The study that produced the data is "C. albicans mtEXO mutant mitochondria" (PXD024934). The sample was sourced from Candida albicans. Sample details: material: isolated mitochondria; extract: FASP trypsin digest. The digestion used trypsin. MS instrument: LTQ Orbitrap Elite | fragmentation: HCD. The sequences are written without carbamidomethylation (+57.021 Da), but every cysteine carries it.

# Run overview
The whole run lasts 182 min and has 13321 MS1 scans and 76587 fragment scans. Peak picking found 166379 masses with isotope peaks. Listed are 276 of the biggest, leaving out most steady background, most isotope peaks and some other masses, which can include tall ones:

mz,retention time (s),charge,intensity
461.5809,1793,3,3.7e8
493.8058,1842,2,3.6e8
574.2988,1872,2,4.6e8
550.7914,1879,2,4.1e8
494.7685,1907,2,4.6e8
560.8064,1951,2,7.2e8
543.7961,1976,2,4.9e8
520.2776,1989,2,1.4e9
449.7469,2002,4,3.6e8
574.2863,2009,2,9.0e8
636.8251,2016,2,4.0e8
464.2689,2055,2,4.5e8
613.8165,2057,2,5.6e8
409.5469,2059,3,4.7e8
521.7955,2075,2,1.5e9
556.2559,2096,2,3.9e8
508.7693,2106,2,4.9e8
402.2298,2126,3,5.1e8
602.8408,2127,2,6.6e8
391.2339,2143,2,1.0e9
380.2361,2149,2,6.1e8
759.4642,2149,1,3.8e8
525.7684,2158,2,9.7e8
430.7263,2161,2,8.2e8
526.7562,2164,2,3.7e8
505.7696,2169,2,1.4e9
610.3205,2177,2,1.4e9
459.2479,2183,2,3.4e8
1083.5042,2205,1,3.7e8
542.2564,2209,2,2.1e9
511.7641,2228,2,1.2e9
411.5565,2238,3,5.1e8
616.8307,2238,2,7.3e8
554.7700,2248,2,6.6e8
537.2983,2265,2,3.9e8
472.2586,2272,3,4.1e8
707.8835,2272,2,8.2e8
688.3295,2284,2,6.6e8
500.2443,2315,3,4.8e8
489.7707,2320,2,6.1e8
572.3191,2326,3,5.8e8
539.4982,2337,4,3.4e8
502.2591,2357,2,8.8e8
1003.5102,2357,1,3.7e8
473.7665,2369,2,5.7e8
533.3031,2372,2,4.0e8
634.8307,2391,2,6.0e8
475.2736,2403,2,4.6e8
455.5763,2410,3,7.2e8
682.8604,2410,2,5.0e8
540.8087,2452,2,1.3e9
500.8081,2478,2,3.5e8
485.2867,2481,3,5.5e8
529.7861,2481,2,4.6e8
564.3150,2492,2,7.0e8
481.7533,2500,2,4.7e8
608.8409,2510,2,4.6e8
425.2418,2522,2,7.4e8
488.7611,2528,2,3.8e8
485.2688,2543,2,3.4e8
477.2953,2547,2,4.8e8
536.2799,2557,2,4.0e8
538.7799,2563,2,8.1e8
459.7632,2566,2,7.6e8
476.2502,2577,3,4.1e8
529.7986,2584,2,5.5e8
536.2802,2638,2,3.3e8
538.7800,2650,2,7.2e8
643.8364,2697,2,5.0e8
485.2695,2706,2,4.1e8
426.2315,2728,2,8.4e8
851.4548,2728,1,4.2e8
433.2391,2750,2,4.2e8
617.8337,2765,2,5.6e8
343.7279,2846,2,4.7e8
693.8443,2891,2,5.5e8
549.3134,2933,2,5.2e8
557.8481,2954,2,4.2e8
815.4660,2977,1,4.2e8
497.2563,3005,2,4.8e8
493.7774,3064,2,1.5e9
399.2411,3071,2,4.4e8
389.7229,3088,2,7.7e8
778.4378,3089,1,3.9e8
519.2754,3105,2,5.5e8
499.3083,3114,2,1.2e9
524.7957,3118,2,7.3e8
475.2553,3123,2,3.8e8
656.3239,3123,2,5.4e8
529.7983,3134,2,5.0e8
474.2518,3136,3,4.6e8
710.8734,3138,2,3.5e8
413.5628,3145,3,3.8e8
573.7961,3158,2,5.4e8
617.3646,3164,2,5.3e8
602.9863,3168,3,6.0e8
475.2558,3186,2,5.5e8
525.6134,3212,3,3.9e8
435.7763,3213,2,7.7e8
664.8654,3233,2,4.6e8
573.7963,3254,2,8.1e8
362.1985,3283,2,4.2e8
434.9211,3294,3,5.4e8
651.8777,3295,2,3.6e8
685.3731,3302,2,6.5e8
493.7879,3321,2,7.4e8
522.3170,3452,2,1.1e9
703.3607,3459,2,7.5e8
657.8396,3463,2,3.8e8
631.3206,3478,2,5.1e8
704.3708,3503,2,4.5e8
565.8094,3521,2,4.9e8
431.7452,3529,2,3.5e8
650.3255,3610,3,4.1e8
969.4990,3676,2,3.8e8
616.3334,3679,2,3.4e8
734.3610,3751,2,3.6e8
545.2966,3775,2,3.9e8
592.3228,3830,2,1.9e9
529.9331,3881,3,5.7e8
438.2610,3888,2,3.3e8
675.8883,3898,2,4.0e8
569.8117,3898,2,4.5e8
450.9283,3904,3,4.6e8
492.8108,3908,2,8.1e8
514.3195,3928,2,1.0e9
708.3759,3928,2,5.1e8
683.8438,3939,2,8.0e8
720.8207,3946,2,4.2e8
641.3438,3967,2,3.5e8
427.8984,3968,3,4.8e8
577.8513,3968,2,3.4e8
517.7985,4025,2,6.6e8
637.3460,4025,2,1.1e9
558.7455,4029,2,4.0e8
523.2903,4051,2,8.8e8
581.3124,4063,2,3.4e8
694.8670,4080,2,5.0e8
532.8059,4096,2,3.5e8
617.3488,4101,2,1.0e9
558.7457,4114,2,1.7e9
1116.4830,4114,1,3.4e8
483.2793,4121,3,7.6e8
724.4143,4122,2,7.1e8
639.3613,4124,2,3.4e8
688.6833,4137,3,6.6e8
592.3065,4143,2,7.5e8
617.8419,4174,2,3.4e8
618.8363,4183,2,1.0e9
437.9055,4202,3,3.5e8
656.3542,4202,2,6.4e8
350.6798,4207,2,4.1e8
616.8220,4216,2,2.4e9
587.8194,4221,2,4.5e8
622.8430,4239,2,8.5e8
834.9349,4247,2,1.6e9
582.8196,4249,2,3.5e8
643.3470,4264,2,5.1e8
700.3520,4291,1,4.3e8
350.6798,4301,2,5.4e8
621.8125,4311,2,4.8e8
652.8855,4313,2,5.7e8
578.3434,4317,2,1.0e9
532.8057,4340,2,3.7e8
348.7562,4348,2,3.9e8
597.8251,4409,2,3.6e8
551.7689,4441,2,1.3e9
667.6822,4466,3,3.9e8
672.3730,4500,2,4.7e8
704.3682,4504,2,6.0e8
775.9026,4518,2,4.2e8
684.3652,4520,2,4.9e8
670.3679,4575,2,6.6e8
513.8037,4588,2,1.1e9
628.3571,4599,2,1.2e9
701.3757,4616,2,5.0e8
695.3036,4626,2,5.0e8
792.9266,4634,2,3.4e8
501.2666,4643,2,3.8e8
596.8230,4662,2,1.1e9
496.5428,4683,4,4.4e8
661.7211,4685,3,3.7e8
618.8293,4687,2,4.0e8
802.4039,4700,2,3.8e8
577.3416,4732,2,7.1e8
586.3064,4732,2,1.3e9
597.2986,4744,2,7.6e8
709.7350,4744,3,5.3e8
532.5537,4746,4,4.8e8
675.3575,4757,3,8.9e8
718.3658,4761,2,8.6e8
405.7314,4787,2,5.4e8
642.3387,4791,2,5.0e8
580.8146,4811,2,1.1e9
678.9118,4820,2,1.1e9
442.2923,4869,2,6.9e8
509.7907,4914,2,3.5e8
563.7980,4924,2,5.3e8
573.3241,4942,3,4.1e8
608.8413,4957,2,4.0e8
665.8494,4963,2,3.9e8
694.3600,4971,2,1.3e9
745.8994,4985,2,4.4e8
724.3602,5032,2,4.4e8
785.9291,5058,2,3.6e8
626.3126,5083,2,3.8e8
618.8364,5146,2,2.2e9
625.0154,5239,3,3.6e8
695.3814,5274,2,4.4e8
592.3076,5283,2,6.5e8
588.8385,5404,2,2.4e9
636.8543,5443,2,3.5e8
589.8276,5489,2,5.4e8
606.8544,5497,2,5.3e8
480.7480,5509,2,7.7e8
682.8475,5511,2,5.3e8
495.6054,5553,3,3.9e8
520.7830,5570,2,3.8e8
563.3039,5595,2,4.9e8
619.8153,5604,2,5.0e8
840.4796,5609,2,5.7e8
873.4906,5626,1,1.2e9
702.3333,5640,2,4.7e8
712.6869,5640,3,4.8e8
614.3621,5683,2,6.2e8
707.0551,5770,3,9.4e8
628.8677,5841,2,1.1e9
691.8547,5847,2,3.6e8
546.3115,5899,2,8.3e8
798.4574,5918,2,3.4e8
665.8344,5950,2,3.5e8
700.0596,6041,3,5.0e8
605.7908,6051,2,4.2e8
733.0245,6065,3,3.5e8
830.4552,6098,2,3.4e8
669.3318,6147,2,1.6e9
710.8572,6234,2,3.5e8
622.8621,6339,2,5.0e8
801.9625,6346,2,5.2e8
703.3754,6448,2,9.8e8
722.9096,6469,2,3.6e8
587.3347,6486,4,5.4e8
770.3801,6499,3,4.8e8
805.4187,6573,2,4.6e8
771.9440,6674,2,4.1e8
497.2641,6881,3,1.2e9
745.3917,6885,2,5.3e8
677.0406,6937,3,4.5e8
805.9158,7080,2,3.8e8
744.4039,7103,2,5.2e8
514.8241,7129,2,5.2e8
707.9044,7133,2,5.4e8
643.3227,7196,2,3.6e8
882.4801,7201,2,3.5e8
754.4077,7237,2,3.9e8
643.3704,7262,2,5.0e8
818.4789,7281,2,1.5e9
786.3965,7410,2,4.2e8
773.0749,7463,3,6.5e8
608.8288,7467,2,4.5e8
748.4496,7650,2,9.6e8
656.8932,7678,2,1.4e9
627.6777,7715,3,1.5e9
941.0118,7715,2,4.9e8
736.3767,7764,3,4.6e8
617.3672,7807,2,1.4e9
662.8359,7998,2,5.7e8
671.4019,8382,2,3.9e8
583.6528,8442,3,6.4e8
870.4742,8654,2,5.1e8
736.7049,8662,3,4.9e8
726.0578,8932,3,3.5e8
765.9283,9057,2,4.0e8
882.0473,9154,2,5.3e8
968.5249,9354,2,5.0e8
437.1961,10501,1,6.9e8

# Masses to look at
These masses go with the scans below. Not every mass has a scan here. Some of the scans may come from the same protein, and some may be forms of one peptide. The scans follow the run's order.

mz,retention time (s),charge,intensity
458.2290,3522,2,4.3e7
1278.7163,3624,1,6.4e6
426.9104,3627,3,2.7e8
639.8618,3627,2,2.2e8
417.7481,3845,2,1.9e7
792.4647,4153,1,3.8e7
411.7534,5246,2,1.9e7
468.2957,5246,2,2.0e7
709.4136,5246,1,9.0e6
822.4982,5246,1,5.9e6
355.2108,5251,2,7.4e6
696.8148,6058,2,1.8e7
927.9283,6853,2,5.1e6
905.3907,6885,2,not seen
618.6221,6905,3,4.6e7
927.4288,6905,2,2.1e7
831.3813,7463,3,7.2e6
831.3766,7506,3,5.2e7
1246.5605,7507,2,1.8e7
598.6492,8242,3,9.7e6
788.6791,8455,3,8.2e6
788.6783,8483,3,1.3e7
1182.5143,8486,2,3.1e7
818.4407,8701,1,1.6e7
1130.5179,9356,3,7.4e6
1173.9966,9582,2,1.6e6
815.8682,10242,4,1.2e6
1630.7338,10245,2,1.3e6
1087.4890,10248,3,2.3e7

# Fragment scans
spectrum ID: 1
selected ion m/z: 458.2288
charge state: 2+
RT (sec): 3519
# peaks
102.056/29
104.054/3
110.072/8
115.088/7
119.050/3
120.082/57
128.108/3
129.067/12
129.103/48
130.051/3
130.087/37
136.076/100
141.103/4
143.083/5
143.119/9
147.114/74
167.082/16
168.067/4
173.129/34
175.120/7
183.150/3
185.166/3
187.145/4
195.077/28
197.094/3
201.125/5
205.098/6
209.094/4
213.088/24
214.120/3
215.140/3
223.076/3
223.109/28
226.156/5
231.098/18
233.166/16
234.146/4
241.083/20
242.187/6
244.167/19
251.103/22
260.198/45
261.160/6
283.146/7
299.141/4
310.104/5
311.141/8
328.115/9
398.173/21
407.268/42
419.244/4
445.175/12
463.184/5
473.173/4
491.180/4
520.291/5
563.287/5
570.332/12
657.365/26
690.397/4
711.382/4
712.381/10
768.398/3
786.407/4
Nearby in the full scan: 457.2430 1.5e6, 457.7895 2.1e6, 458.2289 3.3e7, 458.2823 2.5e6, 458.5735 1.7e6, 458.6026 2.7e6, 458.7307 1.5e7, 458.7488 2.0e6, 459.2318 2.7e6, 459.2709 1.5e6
Putative peptide: EESYFLK (prob. 99%)
Source protein: Cytochrome c peroxidase, mitochondrial (CCP1, Q5AEN1)
Marked peaks: Y immonium at 136.076 | y1 at 147.114 | F immonium at 120.082 | y1-H2O at 129.103 | y2 at 260.198 | y3 at 407.268 | y1-NH3 at 130.087 | a1 at 102.056 | int. SY-CO at 223.109 | y5 at 657.365 | int. SY at 251.103 | int. SYF at 398.173 | b2-H2O at 241.083 | a2 at 231.098 | int. FL-CO at 233.166 | y4 at 570.332 | b3-H2O at 328.115 | int. YF at 311.141 | int. YF-CO at 283.146 | int. FL at 261.160 | y2-H2O at 242.187 | y6 at 786.407 | b4-H2O at 491.180 | y6-H2O at 768.398

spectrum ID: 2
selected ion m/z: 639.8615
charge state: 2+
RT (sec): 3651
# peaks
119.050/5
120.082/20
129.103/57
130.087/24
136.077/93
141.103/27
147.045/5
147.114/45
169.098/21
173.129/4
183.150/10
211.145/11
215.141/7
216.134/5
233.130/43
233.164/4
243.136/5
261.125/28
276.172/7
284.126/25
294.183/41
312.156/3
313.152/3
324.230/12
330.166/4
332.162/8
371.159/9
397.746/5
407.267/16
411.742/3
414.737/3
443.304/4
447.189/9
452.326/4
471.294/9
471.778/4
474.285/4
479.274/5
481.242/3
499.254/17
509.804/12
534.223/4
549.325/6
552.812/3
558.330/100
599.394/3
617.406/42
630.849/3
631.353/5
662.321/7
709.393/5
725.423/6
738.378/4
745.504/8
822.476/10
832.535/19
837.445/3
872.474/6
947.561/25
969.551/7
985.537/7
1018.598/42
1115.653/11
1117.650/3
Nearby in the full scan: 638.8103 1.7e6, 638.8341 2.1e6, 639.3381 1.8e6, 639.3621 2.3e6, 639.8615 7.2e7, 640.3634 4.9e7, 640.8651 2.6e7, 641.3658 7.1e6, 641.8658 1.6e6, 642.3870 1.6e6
Putative peptide: YPADSKPILFK (prob. 99%)
Source protein: Cytochrome c peroxidase, mitochondrial (CCP1, Q5AEN1)
Marked peaks: y10++ at 558.330 | Y immonium at 136.077 | y1-H2O at 129.103 | y1 at 147.114 | a2 at 233.130 | y9 at 1018.598 | y5 at 617.406 | y2 at 294.183 | b2 at 261.125 | int. PA-CO at 141.103 | int. PAD at 284.126 | y8 at 947.561 | y1-NH3 at 130.087 | int. PA at 169.098 | F immonium at 120.082 | y7 at 832.535 | int. PADSK at 499.254 | y3 at 407.267 | y9++ at 509.804 | int. PIL at 324.230 | y10 at 1115.653 | int. PI at 211.145 | int. PI-CO at 183.150 | int. PADS at 371.159 | b4 at 447.189 | b3 at 332.162 | y6 at 745.504 | b9 at 985.537 | y2-H2O at 276.172 | b6 at 662.321 | y10-H2O++ at 549.325 | precursor-NH3++ at 631.353 | int. SK at 216.134 | y8++ at 474.285 | b5 at 534.223 | int. KPIL at 452.326

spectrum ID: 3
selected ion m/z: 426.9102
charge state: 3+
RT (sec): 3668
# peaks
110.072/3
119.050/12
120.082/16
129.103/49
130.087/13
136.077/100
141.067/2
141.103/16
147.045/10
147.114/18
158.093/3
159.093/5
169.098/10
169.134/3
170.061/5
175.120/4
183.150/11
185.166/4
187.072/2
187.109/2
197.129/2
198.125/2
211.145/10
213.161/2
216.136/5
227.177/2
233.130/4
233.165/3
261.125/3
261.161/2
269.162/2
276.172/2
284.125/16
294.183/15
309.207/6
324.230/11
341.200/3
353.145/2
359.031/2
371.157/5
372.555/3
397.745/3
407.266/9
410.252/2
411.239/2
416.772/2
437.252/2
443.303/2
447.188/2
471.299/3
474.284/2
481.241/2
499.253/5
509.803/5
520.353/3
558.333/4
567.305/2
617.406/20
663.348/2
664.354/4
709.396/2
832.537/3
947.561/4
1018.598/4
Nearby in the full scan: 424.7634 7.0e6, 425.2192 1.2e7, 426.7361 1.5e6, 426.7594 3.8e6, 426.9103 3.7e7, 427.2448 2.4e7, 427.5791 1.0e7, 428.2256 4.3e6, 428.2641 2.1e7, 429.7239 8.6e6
Same neutral mass as scan 2, at another charge and at about the same time. Shared peaks include that scan's y3, y5, y7, y8, y8++, y9, y9++ and y10++.
Putative peptide: YPADSKPILFK (prob. 99%)
Source protein: Cytochrome c peroxidase, mitochondrial (CCP1, Q5AEN1)
Marked peaks: Y immonium at 136.077 | y1-H2O at 129.103 | y5 at 617.406 | y1 at 147.114 | int. PA-CO at 141.103 | F immonium at 120.082 | int. PAD at 284.125 | y2 at 294.183 | y1-NH3 at 130.087 | int. PI-CO at 183.150 | int. PIL at 324.230 | int. PI at 211.145 | int. PA at 169.098 | y3 at 407.266 | y5++ at 309.207 | int. PADSK at 499.253 | int. SK at 216.136 | int. PADS at 371.157 | y9++ at 509.803 | y10++ at 558.333 | a2 at 233.130 | y8 at 947.561 | y9 at 1018.598 | y4 at 520.353 | y10+++ at 372.555 | int. PILF at 471.299 | b2 at 261.125 | y7 at 832.537 | int. LF-CO at 233.165 | y2-H2O at 276.172 | int. SK-H2O at 198.125 | y8++ at 474.284 | y7++ at 416.772 | b4 at 447.188 | int. AD at 187.072 | int. IL at 227.177 | int. LF at 261.161

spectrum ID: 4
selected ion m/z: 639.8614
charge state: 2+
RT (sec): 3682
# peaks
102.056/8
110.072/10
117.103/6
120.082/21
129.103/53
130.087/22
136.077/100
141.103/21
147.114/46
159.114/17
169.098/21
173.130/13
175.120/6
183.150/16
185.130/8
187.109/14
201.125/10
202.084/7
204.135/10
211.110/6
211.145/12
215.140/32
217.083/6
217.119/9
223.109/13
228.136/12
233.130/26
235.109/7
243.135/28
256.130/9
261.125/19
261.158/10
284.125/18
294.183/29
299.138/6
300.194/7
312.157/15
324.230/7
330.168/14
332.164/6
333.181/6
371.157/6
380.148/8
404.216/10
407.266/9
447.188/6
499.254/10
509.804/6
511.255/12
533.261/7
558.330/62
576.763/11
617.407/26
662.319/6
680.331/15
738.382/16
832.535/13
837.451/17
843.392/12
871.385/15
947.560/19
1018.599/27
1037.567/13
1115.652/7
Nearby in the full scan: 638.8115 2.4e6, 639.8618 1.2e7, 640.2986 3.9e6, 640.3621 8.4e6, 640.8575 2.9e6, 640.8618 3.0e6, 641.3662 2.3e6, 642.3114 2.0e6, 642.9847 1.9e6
Same precursor as scan 2. Shared peaks include that scan's y3, y5, y7, y8, y9, y9++, y10 and y10++.
Putative peptide: YPADSKPILFK (prob. 99%)
Source protein: Cytochrome c peroxidase, mitochondrial (CCP1, Q5AEN1)
Marked peaks: Y immonium at 136.077 | y10++ at 558.330 | y1-H2O at 129.103 | y1 at 147.114 | y2 at 294.183 | y9 at 1018.599 | y5 at 617.407 | a2 at 233.130 | y1-NH3 at 130.087 | F immonium at 120.082 | int. PA at 169.098 | int. PA-CO at 141.103 | y8 at 947.560 | b2 at 261.125 | int. PAD at 284.125 | int. PI-CO at 183.150 | y7 at 832.535 | int. PI at 211.145 | int. PADSK at 499.254 | y3 at 407.266 | int. PIL at 324.230 | y10 at 1115.652 | y9++ at 509.804 | b4 at 447.188 | b3 at 332.164 | int. PADS at 371.157 | b6 at 662.319
Probable second peptide in the scan: VSSYYFEAEGK (2+, m/z 640.30): b2 at 187.109 | y2 at 204.135 | y3 at 333.181 | y4 at 404.216 | y5 at 533.261 | y6 at 680.331 | y7 at 843.392

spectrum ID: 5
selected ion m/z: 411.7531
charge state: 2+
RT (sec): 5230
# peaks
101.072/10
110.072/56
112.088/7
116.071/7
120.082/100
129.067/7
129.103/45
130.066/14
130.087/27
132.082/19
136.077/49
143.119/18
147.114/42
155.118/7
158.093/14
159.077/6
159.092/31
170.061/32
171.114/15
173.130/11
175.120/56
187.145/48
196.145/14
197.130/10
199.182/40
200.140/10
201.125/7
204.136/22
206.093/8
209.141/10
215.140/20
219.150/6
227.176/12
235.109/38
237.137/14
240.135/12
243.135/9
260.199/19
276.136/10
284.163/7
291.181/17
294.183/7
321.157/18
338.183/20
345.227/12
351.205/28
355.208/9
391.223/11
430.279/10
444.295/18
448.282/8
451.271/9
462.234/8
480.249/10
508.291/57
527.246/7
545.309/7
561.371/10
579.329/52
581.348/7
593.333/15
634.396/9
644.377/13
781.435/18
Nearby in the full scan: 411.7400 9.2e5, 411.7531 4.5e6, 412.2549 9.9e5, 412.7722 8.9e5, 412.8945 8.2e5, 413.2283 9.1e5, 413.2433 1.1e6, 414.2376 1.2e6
Putative peptide: LGAHVLGR (prob. 85%)
Source protein: Cytochrome c peroxidase, mitochondrial (CCP1, Q5AEN1)
Marked peaks: y1 at 175.120 | H immonium at 110.072 | a2 at 143.119 | y4 at 444.295 | y5++ at 291.181 | b2 at 171.114 | y1-NH3 at 158.093 | y3 at 345.227 | y7++ at 355.208 | R-NH3 immonium at 112.088 | y5 at 581.348

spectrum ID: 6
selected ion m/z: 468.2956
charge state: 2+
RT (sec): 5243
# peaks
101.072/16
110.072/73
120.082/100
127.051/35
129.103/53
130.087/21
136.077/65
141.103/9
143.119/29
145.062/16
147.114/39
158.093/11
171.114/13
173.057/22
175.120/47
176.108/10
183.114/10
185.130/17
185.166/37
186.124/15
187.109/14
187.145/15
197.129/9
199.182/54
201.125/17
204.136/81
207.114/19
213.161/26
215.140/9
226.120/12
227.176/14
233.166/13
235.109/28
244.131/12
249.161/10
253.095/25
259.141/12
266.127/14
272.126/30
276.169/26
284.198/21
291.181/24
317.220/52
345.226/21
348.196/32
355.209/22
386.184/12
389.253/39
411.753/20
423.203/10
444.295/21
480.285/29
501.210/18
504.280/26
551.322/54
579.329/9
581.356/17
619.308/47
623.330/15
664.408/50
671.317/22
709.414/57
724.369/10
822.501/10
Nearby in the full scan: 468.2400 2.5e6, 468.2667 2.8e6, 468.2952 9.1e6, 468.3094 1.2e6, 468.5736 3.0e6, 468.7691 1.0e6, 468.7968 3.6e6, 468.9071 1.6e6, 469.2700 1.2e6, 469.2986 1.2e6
Relative to scan 5, this peptide measures about 113.08 Da heavier. The two peak together, so the shorter may have broken off the longer in the ion source. Recurring here: that scan's y1, y3, y4, y5, y5++ and y7++. Moved by the same mass: that scan's b2 to 284.198 (b3 here).
Putative peptide: LLGAHVLGR (prob. 99%)
Source protein: Cytochrome c peroxidase, mitochondrial (CCP1, Q5AEN1)
Marked peaks: H immonium at 110.072 | y7 at 709.414 | a2 at 199.182 | y1 at 175.120 | y5++ at 291.181 | y7++ at 355.209 | y3 at 345.226 | b3 at 284.198 | y4 at 444.295 | y8++ at 411.753 | y5 at 581.356 | int. GAH at 266.127 | b2 at 227.176 | y1-NH3 at 158.093 | y8 at 822.501

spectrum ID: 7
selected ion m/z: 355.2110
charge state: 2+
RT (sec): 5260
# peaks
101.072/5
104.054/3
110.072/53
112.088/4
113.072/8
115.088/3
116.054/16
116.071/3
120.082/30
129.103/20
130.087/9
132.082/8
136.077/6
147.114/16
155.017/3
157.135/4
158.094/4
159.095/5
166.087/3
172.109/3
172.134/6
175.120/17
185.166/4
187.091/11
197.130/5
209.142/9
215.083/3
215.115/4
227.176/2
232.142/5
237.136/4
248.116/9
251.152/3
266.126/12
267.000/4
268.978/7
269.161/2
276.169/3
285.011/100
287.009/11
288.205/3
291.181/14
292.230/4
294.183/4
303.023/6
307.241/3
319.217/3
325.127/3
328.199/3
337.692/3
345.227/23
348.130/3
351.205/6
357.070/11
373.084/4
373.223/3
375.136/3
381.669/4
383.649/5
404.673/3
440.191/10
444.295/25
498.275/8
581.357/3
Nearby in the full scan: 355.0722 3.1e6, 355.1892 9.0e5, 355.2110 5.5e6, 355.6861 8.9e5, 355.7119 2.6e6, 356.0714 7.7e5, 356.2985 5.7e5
Against scan 5, the neutral mass is about 113.08 Da lighter. Shared peaks include that scan's y1, y3, y4, y5 and y5++.
Putative peptide: GAHVLGR (prob. 98%)
Source protein: Cytochrome c peroxidase, mitochondrial (CCP1, Q5AEN1)
Marked peaks: H immonium at 110.072 | y4 at 444.295 | y3 at 345.227 | y1 at 175.120 | y5++ at 291.181 | b3 at 266.126 | b3-H2O at 248.116 | a2 at 101.072 | y2 at 232.142 | y1-NH3 at 158.094 | y2-NH3 at 215.115 | R-NH3 immonium at 112.088 | y5 at 581.357 | y3-NH3 at 328.199

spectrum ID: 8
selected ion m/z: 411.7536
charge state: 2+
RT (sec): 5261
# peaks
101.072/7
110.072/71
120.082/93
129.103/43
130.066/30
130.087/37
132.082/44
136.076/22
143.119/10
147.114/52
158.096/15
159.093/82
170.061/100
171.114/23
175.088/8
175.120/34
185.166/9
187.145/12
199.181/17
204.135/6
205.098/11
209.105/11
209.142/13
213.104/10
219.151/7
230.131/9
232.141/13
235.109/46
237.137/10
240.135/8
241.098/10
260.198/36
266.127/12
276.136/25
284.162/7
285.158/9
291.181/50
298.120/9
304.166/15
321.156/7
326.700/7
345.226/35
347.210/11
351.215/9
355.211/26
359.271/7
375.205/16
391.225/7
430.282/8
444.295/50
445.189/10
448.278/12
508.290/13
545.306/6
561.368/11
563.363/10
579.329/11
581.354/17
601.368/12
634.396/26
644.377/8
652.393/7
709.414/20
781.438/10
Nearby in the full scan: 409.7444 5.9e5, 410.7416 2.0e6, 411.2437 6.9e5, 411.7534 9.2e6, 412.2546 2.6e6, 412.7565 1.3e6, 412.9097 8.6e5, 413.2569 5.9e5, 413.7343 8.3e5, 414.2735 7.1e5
Same precursor as scan 5. Recurring here: scan 5's b2, y1, y3, y4, y5, y5++ and y7++.
Putative peptide: LGAHVLGR (prob. 99%)
Source protein: Cytochrome c peroxidase, mitochondrial (CCP1, Q5AEN1)
Marked peaks: H immonium at 110.072 | y4 at 444.295 | y5++ at 291.181 | y3 at 345.226 | y1 at 175.120 | y7++ at 355.211 | b2 at 171.114 | y7 at 709.414 | y5 at 581.354 | y1-NH3 at 158.096 | y2 at 232.141 | int. GAH at 266.127 | a2 at 143.119 | y6 at 652.393 | y6++ at 326.700

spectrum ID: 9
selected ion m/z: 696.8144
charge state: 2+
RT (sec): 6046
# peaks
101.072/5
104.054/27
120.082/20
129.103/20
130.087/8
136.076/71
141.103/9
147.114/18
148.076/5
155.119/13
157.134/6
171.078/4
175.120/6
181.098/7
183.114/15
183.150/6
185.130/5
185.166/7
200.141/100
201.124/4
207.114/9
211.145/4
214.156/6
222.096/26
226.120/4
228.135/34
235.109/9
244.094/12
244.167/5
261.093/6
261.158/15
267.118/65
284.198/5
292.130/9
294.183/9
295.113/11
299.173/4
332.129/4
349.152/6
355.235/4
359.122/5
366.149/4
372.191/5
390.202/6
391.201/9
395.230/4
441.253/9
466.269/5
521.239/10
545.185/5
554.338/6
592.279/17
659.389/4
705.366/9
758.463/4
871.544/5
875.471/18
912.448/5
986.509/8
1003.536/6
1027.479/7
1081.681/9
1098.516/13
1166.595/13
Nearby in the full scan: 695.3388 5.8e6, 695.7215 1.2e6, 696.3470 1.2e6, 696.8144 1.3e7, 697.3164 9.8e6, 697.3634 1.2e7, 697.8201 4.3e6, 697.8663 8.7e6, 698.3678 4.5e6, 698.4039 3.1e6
Putative peptide: MYADDQDLFFK (prob. 99%)
Source protein: Cytochrome c peroxidase, mitochondrial (CCP1, Q5AEN1)
Marked peaks: Y immonium at 136.076 | a2 at 267.118 | M immonium at 104.054 | y1-H2O at 129.103 | F immonium at 120.082 | y1 at 147.114 | y9 at 1098.516 | b2 at 295.113 | y2 at 294.183 | y3 at 441.253 | y1-NH3 at 130.087 | y8 at 1027.479 | y4 at 554.338 | Q immonium at 101.072 | int. DDQ at 359.122 | y7 at 912.448 | b3 at 366.149
Probable second peptide in the scan: NIYQGLIAMENK (2+, m/z 697.36): b2 at 228.135 | y2 at 261.158 | y3 at 390.202 | b3 at 391.201 | y4 at 521.239 | y5 at 592.279 | y6 at 705.366 | y8 at 875.471 | y10 at 1166.595

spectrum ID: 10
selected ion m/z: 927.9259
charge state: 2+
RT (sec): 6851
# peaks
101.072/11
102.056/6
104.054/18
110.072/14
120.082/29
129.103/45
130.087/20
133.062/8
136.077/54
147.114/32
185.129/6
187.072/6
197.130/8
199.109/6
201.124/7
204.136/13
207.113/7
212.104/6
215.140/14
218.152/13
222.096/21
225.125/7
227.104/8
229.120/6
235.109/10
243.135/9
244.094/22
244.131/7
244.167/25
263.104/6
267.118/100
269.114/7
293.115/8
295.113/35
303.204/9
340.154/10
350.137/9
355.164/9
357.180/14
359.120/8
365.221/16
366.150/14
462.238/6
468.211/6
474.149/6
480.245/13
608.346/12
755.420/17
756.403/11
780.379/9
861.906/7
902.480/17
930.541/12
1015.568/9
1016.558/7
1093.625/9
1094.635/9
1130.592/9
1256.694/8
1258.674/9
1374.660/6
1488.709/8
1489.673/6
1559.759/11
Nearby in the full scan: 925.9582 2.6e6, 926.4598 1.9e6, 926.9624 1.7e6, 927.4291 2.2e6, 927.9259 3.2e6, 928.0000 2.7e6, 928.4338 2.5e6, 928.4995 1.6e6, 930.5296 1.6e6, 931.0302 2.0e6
Putative peptide: MYADDQDLFFKDFAK at M+1 (prob. 90%)
Source protein: Cytochrome c peroxidase, mitochondrial (CCP1, Q5AEN1)
Marked peaks: a2 at 267.118 | Y immonium at 136.077 | y1-H2O at 129.103 | b2 at 295.113 | y1 at 147.114 | F immonium at 120.082 | int. DQ at 244.094 | y1-NH3 at 130.087 | M immonium at 104.054 | y7 at 902.480 | y6 at 755.420 | y3 at 365.221 | int. QDL at 357.180 | b3 at 366.150 | y2 at 218.152 | y4 at 480.245 | y5 at 608.346 | Q immonium at 101.072 | y13 at 1559.759 | int. YA at 235.109 | y9 at 1130.592 | y8 at 1015.568 | int. YAD at 350.137 | y13++ at 780.379 | int. DDQ at 359.120 | y12 at 1488.709 | y2-NH3 at 201.124 | int. YA-CO at 207.113 | int. KD at 244.131 | y14++ at 861.906 | int. DDQD at 474.149 | int. DL at 229.120 | int. AD at 187.072 | y4-H2O at 462.238 | int. DF at 263.104

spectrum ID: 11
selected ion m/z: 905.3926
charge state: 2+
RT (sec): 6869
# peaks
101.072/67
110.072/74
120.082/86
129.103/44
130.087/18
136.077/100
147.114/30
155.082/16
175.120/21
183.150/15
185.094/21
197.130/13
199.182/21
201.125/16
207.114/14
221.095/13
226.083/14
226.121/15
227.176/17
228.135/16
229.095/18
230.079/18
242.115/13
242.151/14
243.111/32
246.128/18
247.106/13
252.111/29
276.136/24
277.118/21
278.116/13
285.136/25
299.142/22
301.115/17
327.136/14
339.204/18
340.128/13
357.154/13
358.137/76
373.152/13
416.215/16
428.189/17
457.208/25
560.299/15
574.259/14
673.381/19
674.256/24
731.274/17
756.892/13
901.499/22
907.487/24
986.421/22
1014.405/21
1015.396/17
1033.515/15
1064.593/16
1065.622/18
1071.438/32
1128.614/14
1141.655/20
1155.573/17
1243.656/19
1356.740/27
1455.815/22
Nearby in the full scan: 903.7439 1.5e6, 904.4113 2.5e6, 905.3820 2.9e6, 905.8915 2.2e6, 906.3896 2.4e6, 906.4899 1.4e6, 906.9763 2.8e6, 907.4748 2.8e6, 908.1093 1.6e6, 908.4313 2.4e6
Putative peptide: HNSGYDGPWGPSFNQF (prob. 65%)
Source protein: Cytochrome c peroxidase, mitochondrial (CCP1, Q5AEN1), if the peptide is right
Marked peaks: Y immonium at 136.077 | F immonium at 120.082 | H immonium at 110.072 | Q immonium at 101.072 | b10 at 1071.438 | b2 at 252.111 | b6 at 674.256 | y2-H2O at 276.136 | a9 at 986.421 | b9 at 1014.405 | y2-NH3 at 277.118 | b7 at 731.274 | int. GPS at 242.115

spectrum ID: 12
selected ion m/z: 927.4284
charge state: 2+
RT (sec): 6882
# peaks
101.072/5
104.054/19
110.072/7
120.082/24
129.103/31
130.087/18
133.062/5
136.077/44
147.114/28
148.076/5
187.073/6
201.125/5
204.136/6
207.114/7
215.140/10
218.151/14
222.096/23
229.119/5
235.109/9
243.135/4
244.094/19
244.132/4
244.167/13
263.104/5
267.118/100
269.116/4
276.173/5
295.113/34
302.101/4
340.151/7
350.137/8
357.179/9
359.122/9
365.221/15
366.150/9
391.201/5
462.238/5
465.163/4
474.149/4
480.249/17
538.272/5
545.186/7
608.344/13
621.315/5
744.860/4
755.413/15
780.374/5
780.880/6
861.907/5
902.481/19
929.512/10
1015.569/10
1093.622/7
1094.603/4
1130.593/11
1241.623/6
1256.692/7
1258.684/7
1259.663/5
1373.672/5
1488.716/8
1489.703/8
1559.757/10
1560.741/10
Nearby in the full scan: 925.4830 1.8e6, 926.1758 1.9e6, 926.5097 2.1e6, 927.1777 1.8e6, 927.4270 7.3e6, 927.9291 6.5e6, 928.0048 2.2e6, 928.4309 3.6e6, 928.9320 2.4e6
Relative to scan 9, this peptide measures about 461.23 Da heavier. Recurring here: scan 9's b2, b3 and y1. Shifted by that mass: scan 9's y2 to 755.413 (y6 here), y3 to 902.481 (y7 here), y4 to 1015.569 (y8 here), y7 to 1373.672 (y11 here), y8 to 1488.716 (y12 here).
Putative peptide: MYADDQDLFFKDFAK (prob. 99%)
Source protein: Cytochrome c peroxidase, mitochondrial (CCP1, Q5AEN1)
Marked peaks: a2 at 267.118 | Y immonium at 136.077 | b2 at 295.113 | y1-H2O at 129.103 | y1 at 147.114 | F immonium at 120.082 | M immonium at 104.054 | y7 at 902.481 | int. DQ at 244.094 | y1-NH3 at 130.087 | y4 at 480.249 | y3 at 365.221 | y6 at 755.413 | y2 at 218.151 | y5 at 608.344 | y9 at 1130.593 | y13 at 1559.757 | y8 at 1015.569 | int. DDQ at 359.122 | b3 at 366.150 | int. YA at 235.109 | int. QDL at 357.179 | int. YAD at 350.137 | y12 at 1488.716 | int. YA-CO at 207.114 | y13++ isotope at 780.880 | int. AD at 187.073 | y10-NH3 at 1241.623 | Q immonium at 101.072 | y13++ at 780.374 | y11 at 1373.672 | int. DL at 229.119 | int. FFKD at 538.272 | int. FK at 276.173 | y2-NH3 at 201.125 | y4-H2O at 462.238 | y14++ at 861.907 | int. FKD at 391.201 | y10-NH3++ at 621.315 | int. DF at 263.104 | int. DDQD at 474.149 | int. KD at 244.132 | int. ADD at 302.101 | y12++ at 744.860 | int. YADD at 465.163

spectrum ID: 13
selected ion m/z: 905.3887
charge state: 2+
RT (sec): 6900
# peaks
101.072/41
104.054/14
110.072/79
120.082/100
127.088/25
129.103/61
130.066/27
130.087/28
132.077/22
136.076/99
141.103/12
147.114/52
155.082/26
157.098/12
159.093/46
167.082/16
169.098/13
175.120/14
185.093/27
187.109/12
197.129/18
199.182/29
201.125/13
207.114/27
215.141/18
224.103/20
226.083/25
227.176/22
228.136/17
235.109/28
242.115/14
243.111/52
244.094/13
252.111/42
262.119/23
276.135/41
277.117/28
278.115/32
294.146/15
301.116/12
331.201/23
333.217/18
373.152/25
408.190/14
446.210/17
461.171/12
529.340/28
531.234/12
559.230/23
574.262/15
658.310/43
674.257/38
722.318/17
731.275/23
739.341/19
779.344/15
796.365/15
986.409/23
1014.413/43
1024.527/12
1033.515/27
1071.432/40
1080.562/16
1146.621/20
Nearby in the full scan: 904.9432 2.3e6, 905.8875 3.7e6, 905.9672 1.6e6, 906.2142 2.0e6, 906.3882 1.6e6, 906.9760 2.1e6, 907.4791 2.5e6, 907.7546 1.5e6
Putative peptide: HNSGYDGPWGPSFNQF (prob. 99%)
Source protein: Cytochrome c peroxidase, mitochondrial (CCP1, Q5AEN1)
Marked peaks: F immonium at 120.082 | Y immonium at 136.076 | H immonium at 110.072 | W immonium at 159.093 | b9 at 1014.413 | b2 at 252.111 | Q immonium at 101.072 | y2-H2O at 276.135 | b10 at 1071.432 | b6 at 674.257 | y2-NH3 at 277.117 | b5 at 559.230 | b7 at 731.275 | int. GPS-H2O at 224.103 | y6 at 739.341 | y6-NH3 at 722.318 | int. PSFNQ at 574.262 | y7 at 796.365 | y2 at 294.146 | y7-NH3 at 779.344 | int. GPS at 242.115 | y3 at 408.190 | a5 at 531.234

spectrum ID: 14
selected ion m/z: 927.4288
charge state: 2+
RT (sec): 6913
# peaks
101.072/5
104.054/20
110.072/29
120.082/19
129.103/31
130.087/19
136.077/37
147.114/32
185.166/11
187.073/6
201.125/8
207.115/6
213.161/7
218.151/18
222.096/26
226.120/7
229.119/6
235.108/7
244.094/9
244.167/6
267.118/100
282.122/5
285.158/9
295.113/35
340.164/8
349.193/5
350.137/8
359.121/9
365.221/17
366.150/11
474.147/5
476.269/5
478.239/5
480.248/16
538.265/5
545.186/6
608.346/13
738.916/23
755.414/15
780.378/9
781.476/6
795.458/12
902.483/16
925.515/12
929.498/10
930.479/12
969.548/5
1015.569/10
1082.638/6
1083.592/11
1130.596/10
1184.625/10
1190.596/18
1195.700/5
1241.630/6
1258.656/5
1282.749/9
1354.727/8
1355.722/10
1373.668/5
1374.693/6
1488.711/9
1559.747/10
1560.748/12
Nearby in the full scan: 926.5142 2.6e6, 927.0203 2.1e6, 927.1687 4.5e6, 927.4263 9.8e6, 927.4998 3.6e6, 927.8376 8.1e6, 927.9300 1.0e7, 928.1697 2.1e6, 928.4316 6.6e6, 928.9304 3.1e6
Same precursor as scan 12. Recurring here: that scan's y5, y6, y7, y8, y9, y12, y13 and y13++.
Putative peptide: MYADDQDLFFKDFAK (prob. 99%)
Source protein: Cytochrome c peroxidase, mitochondrial (CCP1, Q5AEN1)
Marked peaks: a2 at 267.118 | Y immonium at 136.077 | b2 at 295.113 | y1 at 147.114 | y1-H2O at 129.103 | M immonium at 104.054 | F immonium at 120.082 | y1-NH3 at 130.087 | y2 at 218.151 | y3 at 365.221 | y4 at 480.248 | y7 at 902.483 | y6 at 755.414 | y5 at 608.346 | y13 isotope at 1560.748 | b3 at 366.150 | y8 at 1015.569 | y13 at 1559.747 | y9 at 1130.596 | y12 at 1488.711 | int. DQ at 244.094 | y13++ at 780.378 | int. DDQ at 359.121 | int. YAD at 350.137 | y2-NH3 at 201.125 | int. YA at 235.108 | int. YA-CO at 207.115 | int. DL at 229.119 | int. AD at 187.073 | y10-NH3 at 1241.630 | int. FFKD at 538.265 | y10 at 1258.656 | int. DDQD at 474.147 | Q immonium at 101.072

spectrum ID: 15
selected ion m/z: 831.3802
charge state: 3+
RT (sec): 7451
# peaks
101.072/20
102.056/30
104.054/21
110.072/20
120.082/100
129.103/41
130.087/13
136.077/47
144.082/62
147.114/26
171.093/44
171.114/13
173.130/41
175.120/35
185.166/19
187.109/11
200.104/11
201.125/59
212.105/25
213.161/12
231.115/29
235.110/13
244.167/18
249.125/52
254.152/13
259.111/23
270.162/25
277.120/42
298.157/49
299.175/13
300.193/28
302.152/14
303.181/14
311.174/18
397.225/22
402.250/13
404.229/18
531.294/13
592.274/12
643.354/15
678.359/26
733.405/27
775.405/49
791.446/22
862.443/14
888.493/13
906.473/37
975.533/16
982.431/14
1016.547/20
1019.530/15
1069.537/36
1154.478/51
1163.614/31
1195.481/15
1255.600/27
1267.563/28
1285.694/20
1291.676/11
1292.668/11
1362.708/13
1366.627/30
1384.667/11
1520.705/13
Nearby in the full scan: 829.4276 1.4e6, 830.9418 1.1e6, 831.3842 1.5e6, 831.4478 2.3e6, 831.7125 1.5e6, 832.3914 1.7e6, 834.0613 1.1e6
Putative peptide: KQYEDDETGEFMMLPTDMALK (prob. 90%)
Source protein: Cytochrome c peroxidase, mitochondrial (CCP1, Q5AEN1)
Marked peaks: F immonium at 120.082 | y7 at 775.405 | Y immonium at 136.077 | y1-H2O at 129.103 | E immonium at 102.056 | y1 at 147.114 | y6 at 678.359 | M immonium at 104.054 | Q immonium at 101.072 | b10 at 1195.481 | y9 at 1019.530 | y8 at 888.493 | y1-NH3 at 130.087

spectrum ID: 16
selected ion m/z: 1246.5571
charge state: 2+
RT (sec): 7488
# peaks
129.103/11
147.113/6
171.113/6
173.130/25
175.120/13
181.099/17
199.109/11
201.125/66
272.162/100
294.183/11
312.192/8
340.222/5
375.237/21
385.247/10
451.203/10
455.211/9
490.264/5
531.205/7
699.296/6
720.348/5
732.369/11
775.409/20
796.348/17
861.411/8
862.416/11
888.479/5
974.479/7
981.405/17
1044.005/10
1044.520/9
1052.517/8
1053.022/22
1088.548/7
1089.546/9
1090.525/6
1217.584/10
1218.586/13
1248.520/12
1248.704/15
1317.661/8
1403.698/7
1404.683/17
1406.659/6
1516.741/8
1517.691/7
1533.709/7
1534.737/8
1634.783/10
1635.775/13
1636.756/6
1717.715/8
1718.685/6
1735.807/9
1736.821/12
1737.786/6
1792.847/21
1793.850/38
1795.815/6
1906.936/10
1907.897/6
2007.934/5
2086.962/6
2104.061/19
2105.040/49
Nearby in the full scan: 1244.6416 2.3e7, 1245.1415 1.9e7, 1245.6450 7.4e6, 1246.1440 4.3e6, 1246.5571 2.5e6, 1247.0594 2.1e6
Same neutral mass as scan 15, at another charge. The peaks in common include that scan's y1, y7 and y8.
Putative peptide: KQYEDDETGEFMMLPTDMALK (prob. 60%)
Source protein: Cytochrome c peroxidase, mitochondrial (CCP1, Q5AEN1), if the peptide is right
Marked peaks: y7 at 775.409 | y1-H2O at 129.103 | b14 at 1717.715 | y1 at 147.113 | y8 at 888.479

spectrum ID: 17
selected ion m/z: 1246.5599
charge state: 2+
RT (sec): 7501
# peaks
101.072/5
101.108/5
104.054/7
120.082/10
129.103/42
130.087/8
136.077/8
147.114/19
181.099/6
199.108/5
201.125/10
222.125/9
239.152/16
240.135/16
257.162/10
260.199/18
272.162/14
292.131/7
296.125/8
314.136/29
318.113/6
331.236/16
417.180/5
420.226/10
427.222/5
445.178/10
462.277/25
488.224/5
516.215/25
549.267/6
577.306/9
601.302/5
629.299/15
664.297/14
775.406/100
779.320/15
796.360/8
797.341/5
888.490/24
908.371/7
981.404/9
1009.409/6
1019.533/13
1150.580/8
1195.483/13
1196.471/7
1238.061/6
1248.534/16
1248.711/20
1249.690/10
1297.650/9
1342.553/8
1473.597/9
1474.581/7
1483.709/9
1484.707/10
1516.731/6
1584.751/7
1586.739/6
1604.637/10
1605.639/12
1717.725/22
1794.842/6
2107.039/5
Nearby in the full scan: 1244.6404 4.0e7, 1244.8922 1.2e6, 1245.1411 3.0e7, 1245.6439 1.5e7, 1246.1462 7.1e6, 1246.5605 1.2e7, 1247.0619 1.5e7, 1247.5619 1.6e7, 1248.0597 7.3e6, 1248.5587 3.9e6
Same neutral mass as scan 15, at another charge. The peaks in common include that scan's b10, y1, y7, y8 and y9.
Putative peptide: KQYEDDETGEFMMLPTDMALK (prob. 99%)
Source protein: Cytochrome c peroxidase, mitochondrial (CCP1, Q5AEN1)
Marked peaks: y7 at 775.406 | y1-H2O at 129.103 | int. PTD at 314.136 | y4 at 462.277 | int. PTDMA at 516.215 | y8 at 888.490 | b14 at 1717.725 | y1 at 147.114 | y2 at 260.199 | y3 at 331.236 | b2-H2O at 239.152 | b2-NH3 at 240.135 | int. PTDMAL at 629.299 | b6 at 779.320 | b5 at 664.297 | b10 at 1195.483 | y9 at 1019.533 | b13 isotope at 1605.639 | b3 at 420.226 | b13 at 1604.637 | b2 at 257.162 | int. PTDM at 445.178 | F immonium at 120.082 | y13 isotope at 1484.707 | y5 at 577.306 | y11 at 1297.650 | y13 at 1483.709 | b12 at 1473.597 | b11 at 1342.553 | y1-NH3 at 130.087 | y10 at 1150.580 | Y immonium at 136.077 | int. PTD-H2O at 296.125 | b7 at 908.371 | y14 at 1584.751 | int. QY at 292.131 | M immonium at 104.054 | int. DMA at 318.113 | b4 at 549.267 | precursor-NH3++ at 1238.061 | b8 at 1009.409 | int. PT-H2O at 181.099 | Q immonium at 101.072 | int. PT at 199.108 | a1 at 101.108 | int. LPTD at 427.222

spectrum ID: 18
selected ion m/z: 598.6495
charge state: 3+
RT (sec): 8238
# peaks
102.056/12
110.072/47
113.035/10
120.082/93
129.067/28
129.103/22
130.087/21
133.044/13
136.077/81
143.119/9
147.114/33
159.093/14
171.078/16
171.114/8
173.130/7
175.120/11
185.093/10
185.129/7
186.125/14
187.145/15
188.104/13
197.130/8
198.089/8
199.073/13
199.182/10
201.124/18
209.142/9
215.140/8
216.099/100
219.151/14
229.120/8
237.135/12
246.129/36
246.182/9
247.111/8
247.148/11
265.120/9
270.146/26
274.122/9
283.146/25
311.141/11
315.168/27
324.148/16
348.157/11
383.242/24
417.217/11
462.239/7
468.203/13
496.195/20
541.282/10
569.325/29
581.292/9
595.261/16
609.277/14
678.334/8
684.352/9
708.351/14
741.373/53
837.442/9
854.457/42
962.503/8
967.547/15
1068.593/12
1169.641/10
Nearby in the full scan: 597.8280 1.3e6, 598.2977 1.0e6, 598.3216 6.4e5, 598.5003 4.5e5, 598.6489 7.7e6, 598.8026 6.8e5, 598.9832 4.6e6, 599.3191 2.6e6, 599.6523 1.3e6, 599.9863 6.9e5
Putative peptide: TNVFYTTLLGDWHVK (prob. 99%)
Source protein: Cytochrome c peroxidase, mitochondrial (CCP1, Q5AEN1)
Marked peaks: b2 at 216.099 | F immonium at 120.082 | Y immonium at 136.077 | y6 at 741.373 | H immonium at 110.072 | y7 at 854.457 | y1 at 147.114 | y4 at 569.325 | b3 at 315.168 | int. FY-CO at 283.146 | y3 at 383.242 | y1-H2O at 129.103 | y1-NH3 at 130.087 | int. GDWH at 496.195 | int. WH at 324.148 | int. TL-CO at 187.145 | y8 at 967.547 | W immonium at 159.093 | int. VF-CO at 219.151 | b2-NH3 at 199.073 | a2 at 188.104 | int. HV at 237.135 | y9 at 1068.593 | int. FY at 311.141 | int. VF at 247.148 | y10 at 1169.641 | y2 at 246.182 | int. HV-CO at 209.142 | int. YT at 265.120 | int. LG-CO at 143.119 | y5 at 684.352 | b2-H2O at 198.089 | int. TL at 215.140 | int. YT-H2O at 247.111 | int. TL-H2O at 197.130 | int. LG at 171.114 | b4 at 462.239

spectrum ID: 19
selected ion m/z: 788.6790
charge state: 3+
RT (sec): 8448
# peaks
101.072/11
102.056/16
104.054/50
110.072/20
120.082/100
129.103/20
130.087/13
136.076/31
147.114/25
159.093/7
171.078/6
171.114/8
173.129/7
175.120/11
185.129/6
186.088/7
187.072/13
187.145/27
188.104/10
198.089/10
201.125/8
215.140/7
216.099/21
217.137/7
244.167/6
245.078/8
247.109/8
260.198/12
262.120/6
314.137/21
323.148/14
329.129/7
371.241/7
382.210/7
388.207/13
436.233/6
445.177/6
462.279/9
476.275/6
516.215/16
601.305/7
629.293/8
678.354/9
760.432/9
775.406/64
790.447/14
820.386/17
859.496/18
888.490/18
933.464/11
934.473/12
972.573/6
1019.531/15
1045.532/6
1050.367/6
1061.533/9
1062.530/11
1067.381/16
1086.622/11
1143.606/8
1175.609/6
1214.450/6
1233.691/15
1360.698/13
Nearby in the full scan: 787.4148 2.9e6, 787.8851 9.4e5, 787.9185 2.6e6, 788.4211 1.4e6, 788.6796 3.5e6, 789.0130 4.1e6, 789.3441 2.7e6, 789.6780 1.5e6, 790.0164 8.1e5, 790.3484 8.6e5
Against scan 17, the neutral mass is about 128.09 Da lighter. Shared peaks include that scan's y1, y2, y4, y7, y8 and y9. Shifted by that mass: scan 17's b10 to 1067.381 (b9 here), b11 to 1214.450 (b10 here).
Putative peptide: QYEDDETGEFMMLPTDMALK (prob. 90%)
Source protein: Cytochrome c peroxidase, mitochondrial (CCP1, Q5AEN1)
Marked peaks: F immonium at 120.082 | y7 at 775.406 | M immonium at 104.054 | Y immonium at 136.076 | y1 at 147.114 | int. PTD at 314.137 | y1-H2O at 129.103 | y8 at 888.490 | b9 at 1067.381 | E immonium at 102.056 | int. PTDMA at 516.215 | y9 at 1019.531 | y7++ at 388.207 | int. GE at 187.072 | y1-NH3 at 130.087 | y2 at 260.198 | a1 at 101.072 | y6 at 678.354 | y4 at 462.279 | int. ED at 245.078 | y8-NH3++ at 436.233 | int. PTDM at 445.177 | int. AL at 185.129 | b10 at 1214.450 | b9-NH3 at 1050.367

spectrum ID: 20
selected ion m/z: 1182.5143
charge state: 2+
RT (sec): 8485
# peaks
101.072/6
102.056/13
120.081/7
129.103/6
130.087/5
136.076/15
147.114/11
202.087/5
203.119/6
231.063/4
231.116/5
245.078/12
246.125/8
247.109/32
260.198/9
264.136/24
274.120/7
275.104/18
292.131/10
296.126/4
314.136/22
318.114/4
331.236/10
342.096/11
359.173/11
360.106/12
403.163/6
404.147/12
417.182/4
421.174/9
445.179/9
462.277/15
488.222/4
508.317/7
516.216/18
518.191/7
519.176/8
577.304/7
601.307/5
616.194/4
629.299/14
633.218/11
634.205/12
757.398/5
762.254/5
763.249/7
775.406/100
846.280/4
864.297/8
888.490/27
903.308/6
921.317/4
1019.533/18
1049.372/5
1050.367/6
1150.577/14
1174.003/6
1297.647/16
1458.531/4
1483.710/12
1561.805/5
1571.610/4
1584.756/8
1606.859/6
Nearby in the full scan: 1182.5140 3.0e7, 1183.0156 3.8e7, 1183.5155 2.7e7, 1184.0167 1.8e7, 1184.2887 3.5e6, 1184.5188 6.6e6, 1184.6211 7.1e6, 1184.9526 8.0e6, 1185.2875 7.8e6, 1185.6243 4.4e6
Same neutral mass as scan 19, in a different charge state. Shared peaks include that scan's y1, y2, y4, y7, y8 and y9.
Putative peptide: QYEDDETGEFMMLPTDMALK (prob. 99%)
Source protein: Cytochrome c peroxidase, mitochondrial (CCP1, Q5AEN1)
Marked peaks: y7 at 775.406 | y8 at 888.490 | a2 at 264.136 | int. PTD at 314.136 | int. PTDMA at 516.216 | y9 at 1019.533 | b2-NH3 at 275.104 | y11 at 1297.647 | y4 at 462.277 | Y immonium at 136.076 | int. PTDMAL at 629.299 | y10 at 1150.577 | E immonium at 102.056 | y13 at 1483.710 | int. ED at 245.078 | b3-NH3 at 404.147 | int. EDD at 360.106 | b5-NH3 at 634.205 | y1 at 147.114 | b5-H2O at 633.218 | int. EDD-H2O at 342.096 | b2 at 292.131 | y3 at 331.236 | y2 at 260.198 | b3 at 421.174 | int. PTDM at 445.179 | b7-NH3 at 864.297 | b4-NH3 at 519.176 | y14 at 1584.756 | b4-H2O at 518.191 | F immonium at 120.081 | y5 at 577.304 | b6-NH3 at 763.249 | b2-H2O at 274.120 | y1-H2O at 129.103 | b9-NH3 at 1050.367 | a1 at 101.072 | precursor-NH3++ at 1174.003 | b3-H2O at 403.163 | y1-NH3 at 130.087 | y7-H2O at 757.398 | b9-H2O at 1049.372 | int. DMA at 318.114 | b13-H2O at 1571.610 | int. PTD-H2O at 296.126 | b12-H2O at 1458.531 | int. DD at 231.063 | b8-NH3 at 921.317

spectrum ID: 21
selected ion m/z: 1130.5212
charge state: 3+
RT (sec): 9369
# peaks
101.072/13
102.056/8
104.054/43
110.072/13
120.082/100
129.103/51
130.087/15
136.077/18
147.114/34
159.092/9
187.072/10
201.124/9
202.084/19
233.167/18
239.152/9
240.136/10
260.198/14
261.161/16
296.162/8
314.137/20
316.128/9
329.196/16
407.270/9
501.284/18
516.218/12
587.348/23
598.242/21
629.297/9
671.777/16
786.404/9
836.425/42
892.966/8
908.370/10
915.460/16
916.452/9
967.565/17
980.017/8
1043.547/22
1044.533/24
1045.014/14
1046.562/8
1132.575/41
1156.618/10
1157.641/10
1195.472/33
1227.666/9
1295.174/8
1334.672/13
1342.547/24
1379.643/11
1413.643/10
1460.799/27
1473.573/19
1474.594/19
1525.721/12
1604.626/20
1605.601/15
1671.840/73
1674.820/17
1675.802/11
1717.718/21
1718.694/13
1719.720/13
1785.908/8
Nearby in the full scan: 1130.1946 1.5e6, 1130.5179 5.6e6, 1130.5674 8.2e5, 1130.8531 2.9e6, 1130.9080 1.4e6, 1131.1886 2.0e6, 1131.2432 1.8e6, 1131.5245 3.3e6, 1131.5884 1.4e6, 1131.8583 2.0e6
Putative peptide: KQYEDDETGEFMMLPTDMALKEESYFLK at M+1 (prob. 99%)
Source protein: Cytochrome c peroxidase, mitochondrial (CCP1, Q5AEN1)
Marked peaks: F immonium at 120.082 | y14 at 1671.840 | y1-H2O at 129.103 | M immonium at 104.054 | y14++ at 836.425 | y1 at 147.114 | b10 at 1195.472 | b11 at 1342.547 | y8 at 1043.547 | b10++ at 598.242 | b14 at 1717.718 | int. PTD at 314.137 | b13 at 1604.626 | b12 at 1473.573 | Y immonium at 136.077 | int. FL-CO at 233.167 | y7 at 915.460 | int. FL at 261.161 | b11++ at 671.777 | y1-NH3 at 130.087 | y2 at 260.198 | Q immonium at 101.072 | int. PTDMA at 516.218 | int. GE at 187.072 | y9 at 1156.618 | b2-NH3 at 240.136 | b7 at 908.370 | y3 at 407.270 | y10 at 1227.666 | y6 at 786.404 | b2-H2O at 239.152 | int. PTDMAL at 629.297 | E immonium at 102.056 | y15++ at 892.966

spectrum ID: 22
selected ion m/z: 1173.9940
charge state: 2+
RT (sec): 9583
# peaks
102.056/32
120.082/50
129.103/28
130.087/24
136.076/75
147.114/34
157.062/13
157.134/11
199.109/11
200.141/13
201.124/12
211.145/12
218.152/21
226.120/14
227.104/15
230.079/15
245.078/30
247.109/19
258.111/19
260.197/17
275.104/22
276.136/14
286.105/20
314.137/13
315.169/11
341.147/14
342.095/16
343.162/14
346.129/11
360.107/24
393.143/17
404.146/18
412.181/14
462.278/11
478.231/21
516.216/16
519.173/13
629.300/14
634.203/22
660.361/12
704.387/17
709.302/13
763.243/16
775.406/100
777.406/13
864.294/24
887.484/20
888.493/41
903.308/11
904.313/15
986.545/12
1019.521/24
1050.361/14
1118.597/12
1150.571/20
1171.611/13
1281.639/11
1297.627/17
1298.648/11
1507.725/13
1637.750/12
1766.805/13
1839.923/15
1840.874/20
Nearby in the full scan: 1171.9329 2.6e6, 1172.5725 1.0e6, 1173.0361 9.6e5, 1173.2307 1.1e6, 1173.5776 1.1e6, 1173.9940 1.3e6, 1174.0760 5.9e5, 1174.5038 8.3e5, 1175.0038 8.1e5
Against scan 20, the neutral mass is about 17.04 Da lighter. Recurring here: that scan's y1, y2, y4, y7, y8, y9, y10 and y11.
Putative peptide: (-17.03)-QYEDDETGEFMMLPTDMALK (prob. 90%)
Source protein: Cytochrome c peroxidase, mitochondrial (CCP1, Q5AEN1)
Marked peaks: y7 at 775.406 | Y immonium at 136.076 | F immonium at 120.082 | y8 at 888.493 | y1 at 147.114 | E immonium at 102.056 | int. ED at 245.078 | y1-H2O at 129.103 | int. EDD at 360.107 | b7 at 864.294 | y9 at 1019.521 | y1-NH3 at 130.087 | b5 at 634.203 | b2 at 275.104 | y10 at 1150.571 | a2 at 247.109 | b3 at 404.146 | y2 at 260.197 | y11 at 1297.627 | int. PTDMA at 516.216 | b6 at 763.243 | int. EDD-H2O at 342.095 | int. PTDMAL at 629.300 | b9 at 1050.361 | b4 at 519.173 | int. PTD at 314.137 | int. LP at 211.145 | b8-H2O at 903.308 | int. DET at 346.129 | y4 at 462.278 | int. PT at 199.109

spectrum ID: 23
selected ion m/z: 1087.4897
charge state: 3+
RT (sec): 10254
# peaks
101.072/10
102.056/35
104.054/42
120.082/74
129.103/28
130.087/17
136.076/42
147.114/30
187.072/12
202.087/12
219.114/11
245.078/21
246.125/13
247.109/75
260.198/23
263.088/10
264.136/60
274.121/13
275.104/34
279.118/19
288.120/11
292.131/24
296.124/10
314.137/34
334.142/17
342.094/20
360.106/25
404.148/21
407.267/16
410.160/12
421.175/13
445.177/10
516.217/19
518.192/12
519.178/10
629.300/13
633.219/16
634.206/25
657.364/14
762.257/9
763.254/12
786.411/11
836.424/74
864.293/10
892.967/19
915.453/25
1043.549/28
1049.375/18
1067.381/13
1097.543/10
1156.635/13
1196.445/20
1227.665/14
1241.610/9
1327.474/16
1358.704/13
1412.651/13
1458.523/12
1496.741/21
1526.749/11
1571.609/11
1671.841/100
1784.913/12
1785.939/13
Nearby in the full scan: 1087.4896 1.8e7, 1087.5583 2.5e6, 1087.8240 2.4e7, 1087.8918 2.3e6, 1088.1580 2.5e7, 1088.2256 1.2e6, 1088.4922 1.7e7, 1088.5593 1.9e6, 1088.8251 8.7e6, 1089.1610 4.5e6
Relative to scan 19, the neutral mass is about 896.43 Da heavier. Recurring here: scan 19's b9, y1 and y2. Shifted by that mass, divided by the ion's charge: scan 19's y4 to 1358.704 (y11 here), y7 to 1671.841 (y14 here), y7++ to 836.424 (y14++ here), y8 to 1784.913 (y15 here).
Putative peptide: QYEDDETGEFMMLPTDMALKEESYFLK (prob. 99%)
Source protein: Cytochrome c peroxidase, mitochondrial (CCP1, Q5AEN1)
Marked peaks: y14 at 1671.841 | y14++ at 836.424 | F immonium at 120.082 | a2 at 264.136 | Y immonium at 136.076 | M immonium at 104.054 | E immonium at 102.056 | b2-NH3 at 275.104 | int. PTD at 314.137 | y1 at 147.114 | y8 at 1043.549 | y1-H2O at 129.103 | int. EDD at 360.106 | y7 at 915.453 | b5-NH3 at 634.206 | b2 at 292.131 | y2 at 260.198 | int. ED at 245.078 | b3-NH3 at 404.148 | int. EDD-H2O at 342.094 | b10-H2O at 1196.445 | int. FM at 279.118 | y15++ at 892.967 | int. PTDMA at 516.217 | b9-H2O at 1049.375 | int. GEF at 334.142 | y1-NH3 at 130.087 | y3 at 407.267 | b5-H2O at 633.219 | y5 at 657.364 | y10 at 1227.665 | y9 at 1156.635 | b3 at 421.175 | b2-H2O at 274.121 | int. PTDMAL at 629.300 | b9 at 1067.381 | y11 at 1358.704 | y15 at 1784.913 | int. FMM at 410.160 | b4-H2O at 518.192 | b12-H2O at 1458.523 | b6-NH3 at 763.254 | int. GE at 187.072 | int. ETG at 288.120 | b13-H2O at 1571.609 | y6 at 786.411 | b7-NH3 at 864.293 | int. PTDM at 445.177 | int. PTD-H2O at 296.124 | y18++ at 1097.543 | int. MM at 263.088 | a1 at 101.072 | b4-NH3 at 519.178 | b6-H2O at 762.257

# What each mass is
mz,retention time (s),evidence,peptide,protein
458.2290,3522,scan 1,EESYFLK,CCP1
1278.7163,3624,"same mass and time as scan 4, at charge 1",YPADSKPILFK,CCP1
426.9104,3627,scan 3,YPADSKPILFK,CCP1
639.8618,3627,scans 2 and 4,YPADSKPILFK,CCP1
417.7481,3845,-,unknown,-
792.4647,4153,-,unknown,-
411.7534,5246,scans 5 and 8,LGAHVLGR,CCP1
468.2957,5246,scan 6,LLGAHVLGR,CCP1
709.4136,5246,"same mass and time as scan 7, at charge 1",GAHVLGR,CCP1
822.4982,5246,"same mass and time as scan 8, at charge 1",LGAHVLGR,CCP1
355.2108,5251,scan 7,GAHVLGR,CCP1
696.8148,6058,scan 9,MYADDQDLFFK,CCP1
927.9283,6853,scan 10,MYADDQDLFFKDFAK at M+1,CCP1
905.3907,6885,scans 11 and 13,HNSGYDGPWGPSFNQF,CCP1
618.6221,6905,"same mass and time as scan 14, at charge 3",MYADDQDLFFKDFAK,CCP1
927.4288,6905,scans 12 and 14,MYADDQDLFFKDFAK,CCP1
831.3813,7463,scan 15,KQYEDDETGEFMMLPTDMALK,CCP1
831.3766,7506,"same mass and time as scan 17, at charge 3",KQYEDDETGEFMMLPTDMALK,CCP1
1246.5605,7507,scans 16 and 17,KQYEDDETGEFMMLPTDMALK,CCP1
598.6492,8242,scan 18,TNVFYTTLLGDWHVK,CCP1
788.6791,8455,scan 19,QYEDDETGEFMMLPTDMALK,CCP1
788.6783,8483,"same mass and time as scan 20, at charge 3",QYEDDETGEFMMLPTDMALK,CCP1
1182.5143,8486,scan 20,QYEDDETGEFMMLPTDMALK,CCP1
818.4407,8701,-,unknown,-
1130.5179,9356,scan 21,KQYEDDETGEFMMLPTDMALKEESYFLK at M+1,CCP1
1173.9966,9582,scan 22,(-17.03)-QYEDDETGEFMMLPTDMALK,CCP1
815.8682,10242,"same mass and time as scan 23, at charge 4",QYEDDETGEFMMLPTDMALKEESYFLK,CCP1
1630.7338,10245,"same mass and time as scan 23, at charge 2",QYEDDETGEFMMLPTDMALKEESYFLK,CCP1
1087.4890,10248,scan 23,QYEDDETGEFMMLPTDMALKEESYFLK,CCP1

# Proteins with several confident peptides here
- Scans 1, 2, 3, 4, 5, 6, 7, 8, 9, 10, 12, 13, 14, 15, 17, 18, 19, 20, 21, 22 and 23: 13 peptides of Cytochrome c peroxidase, mitochondrial (CCP1, Q5AEN1). These scans cover residues 243-251, 255-285, 291-318, 322-336 and 348-358 of its 366 residues. Scans 11 and 16 may belong here too.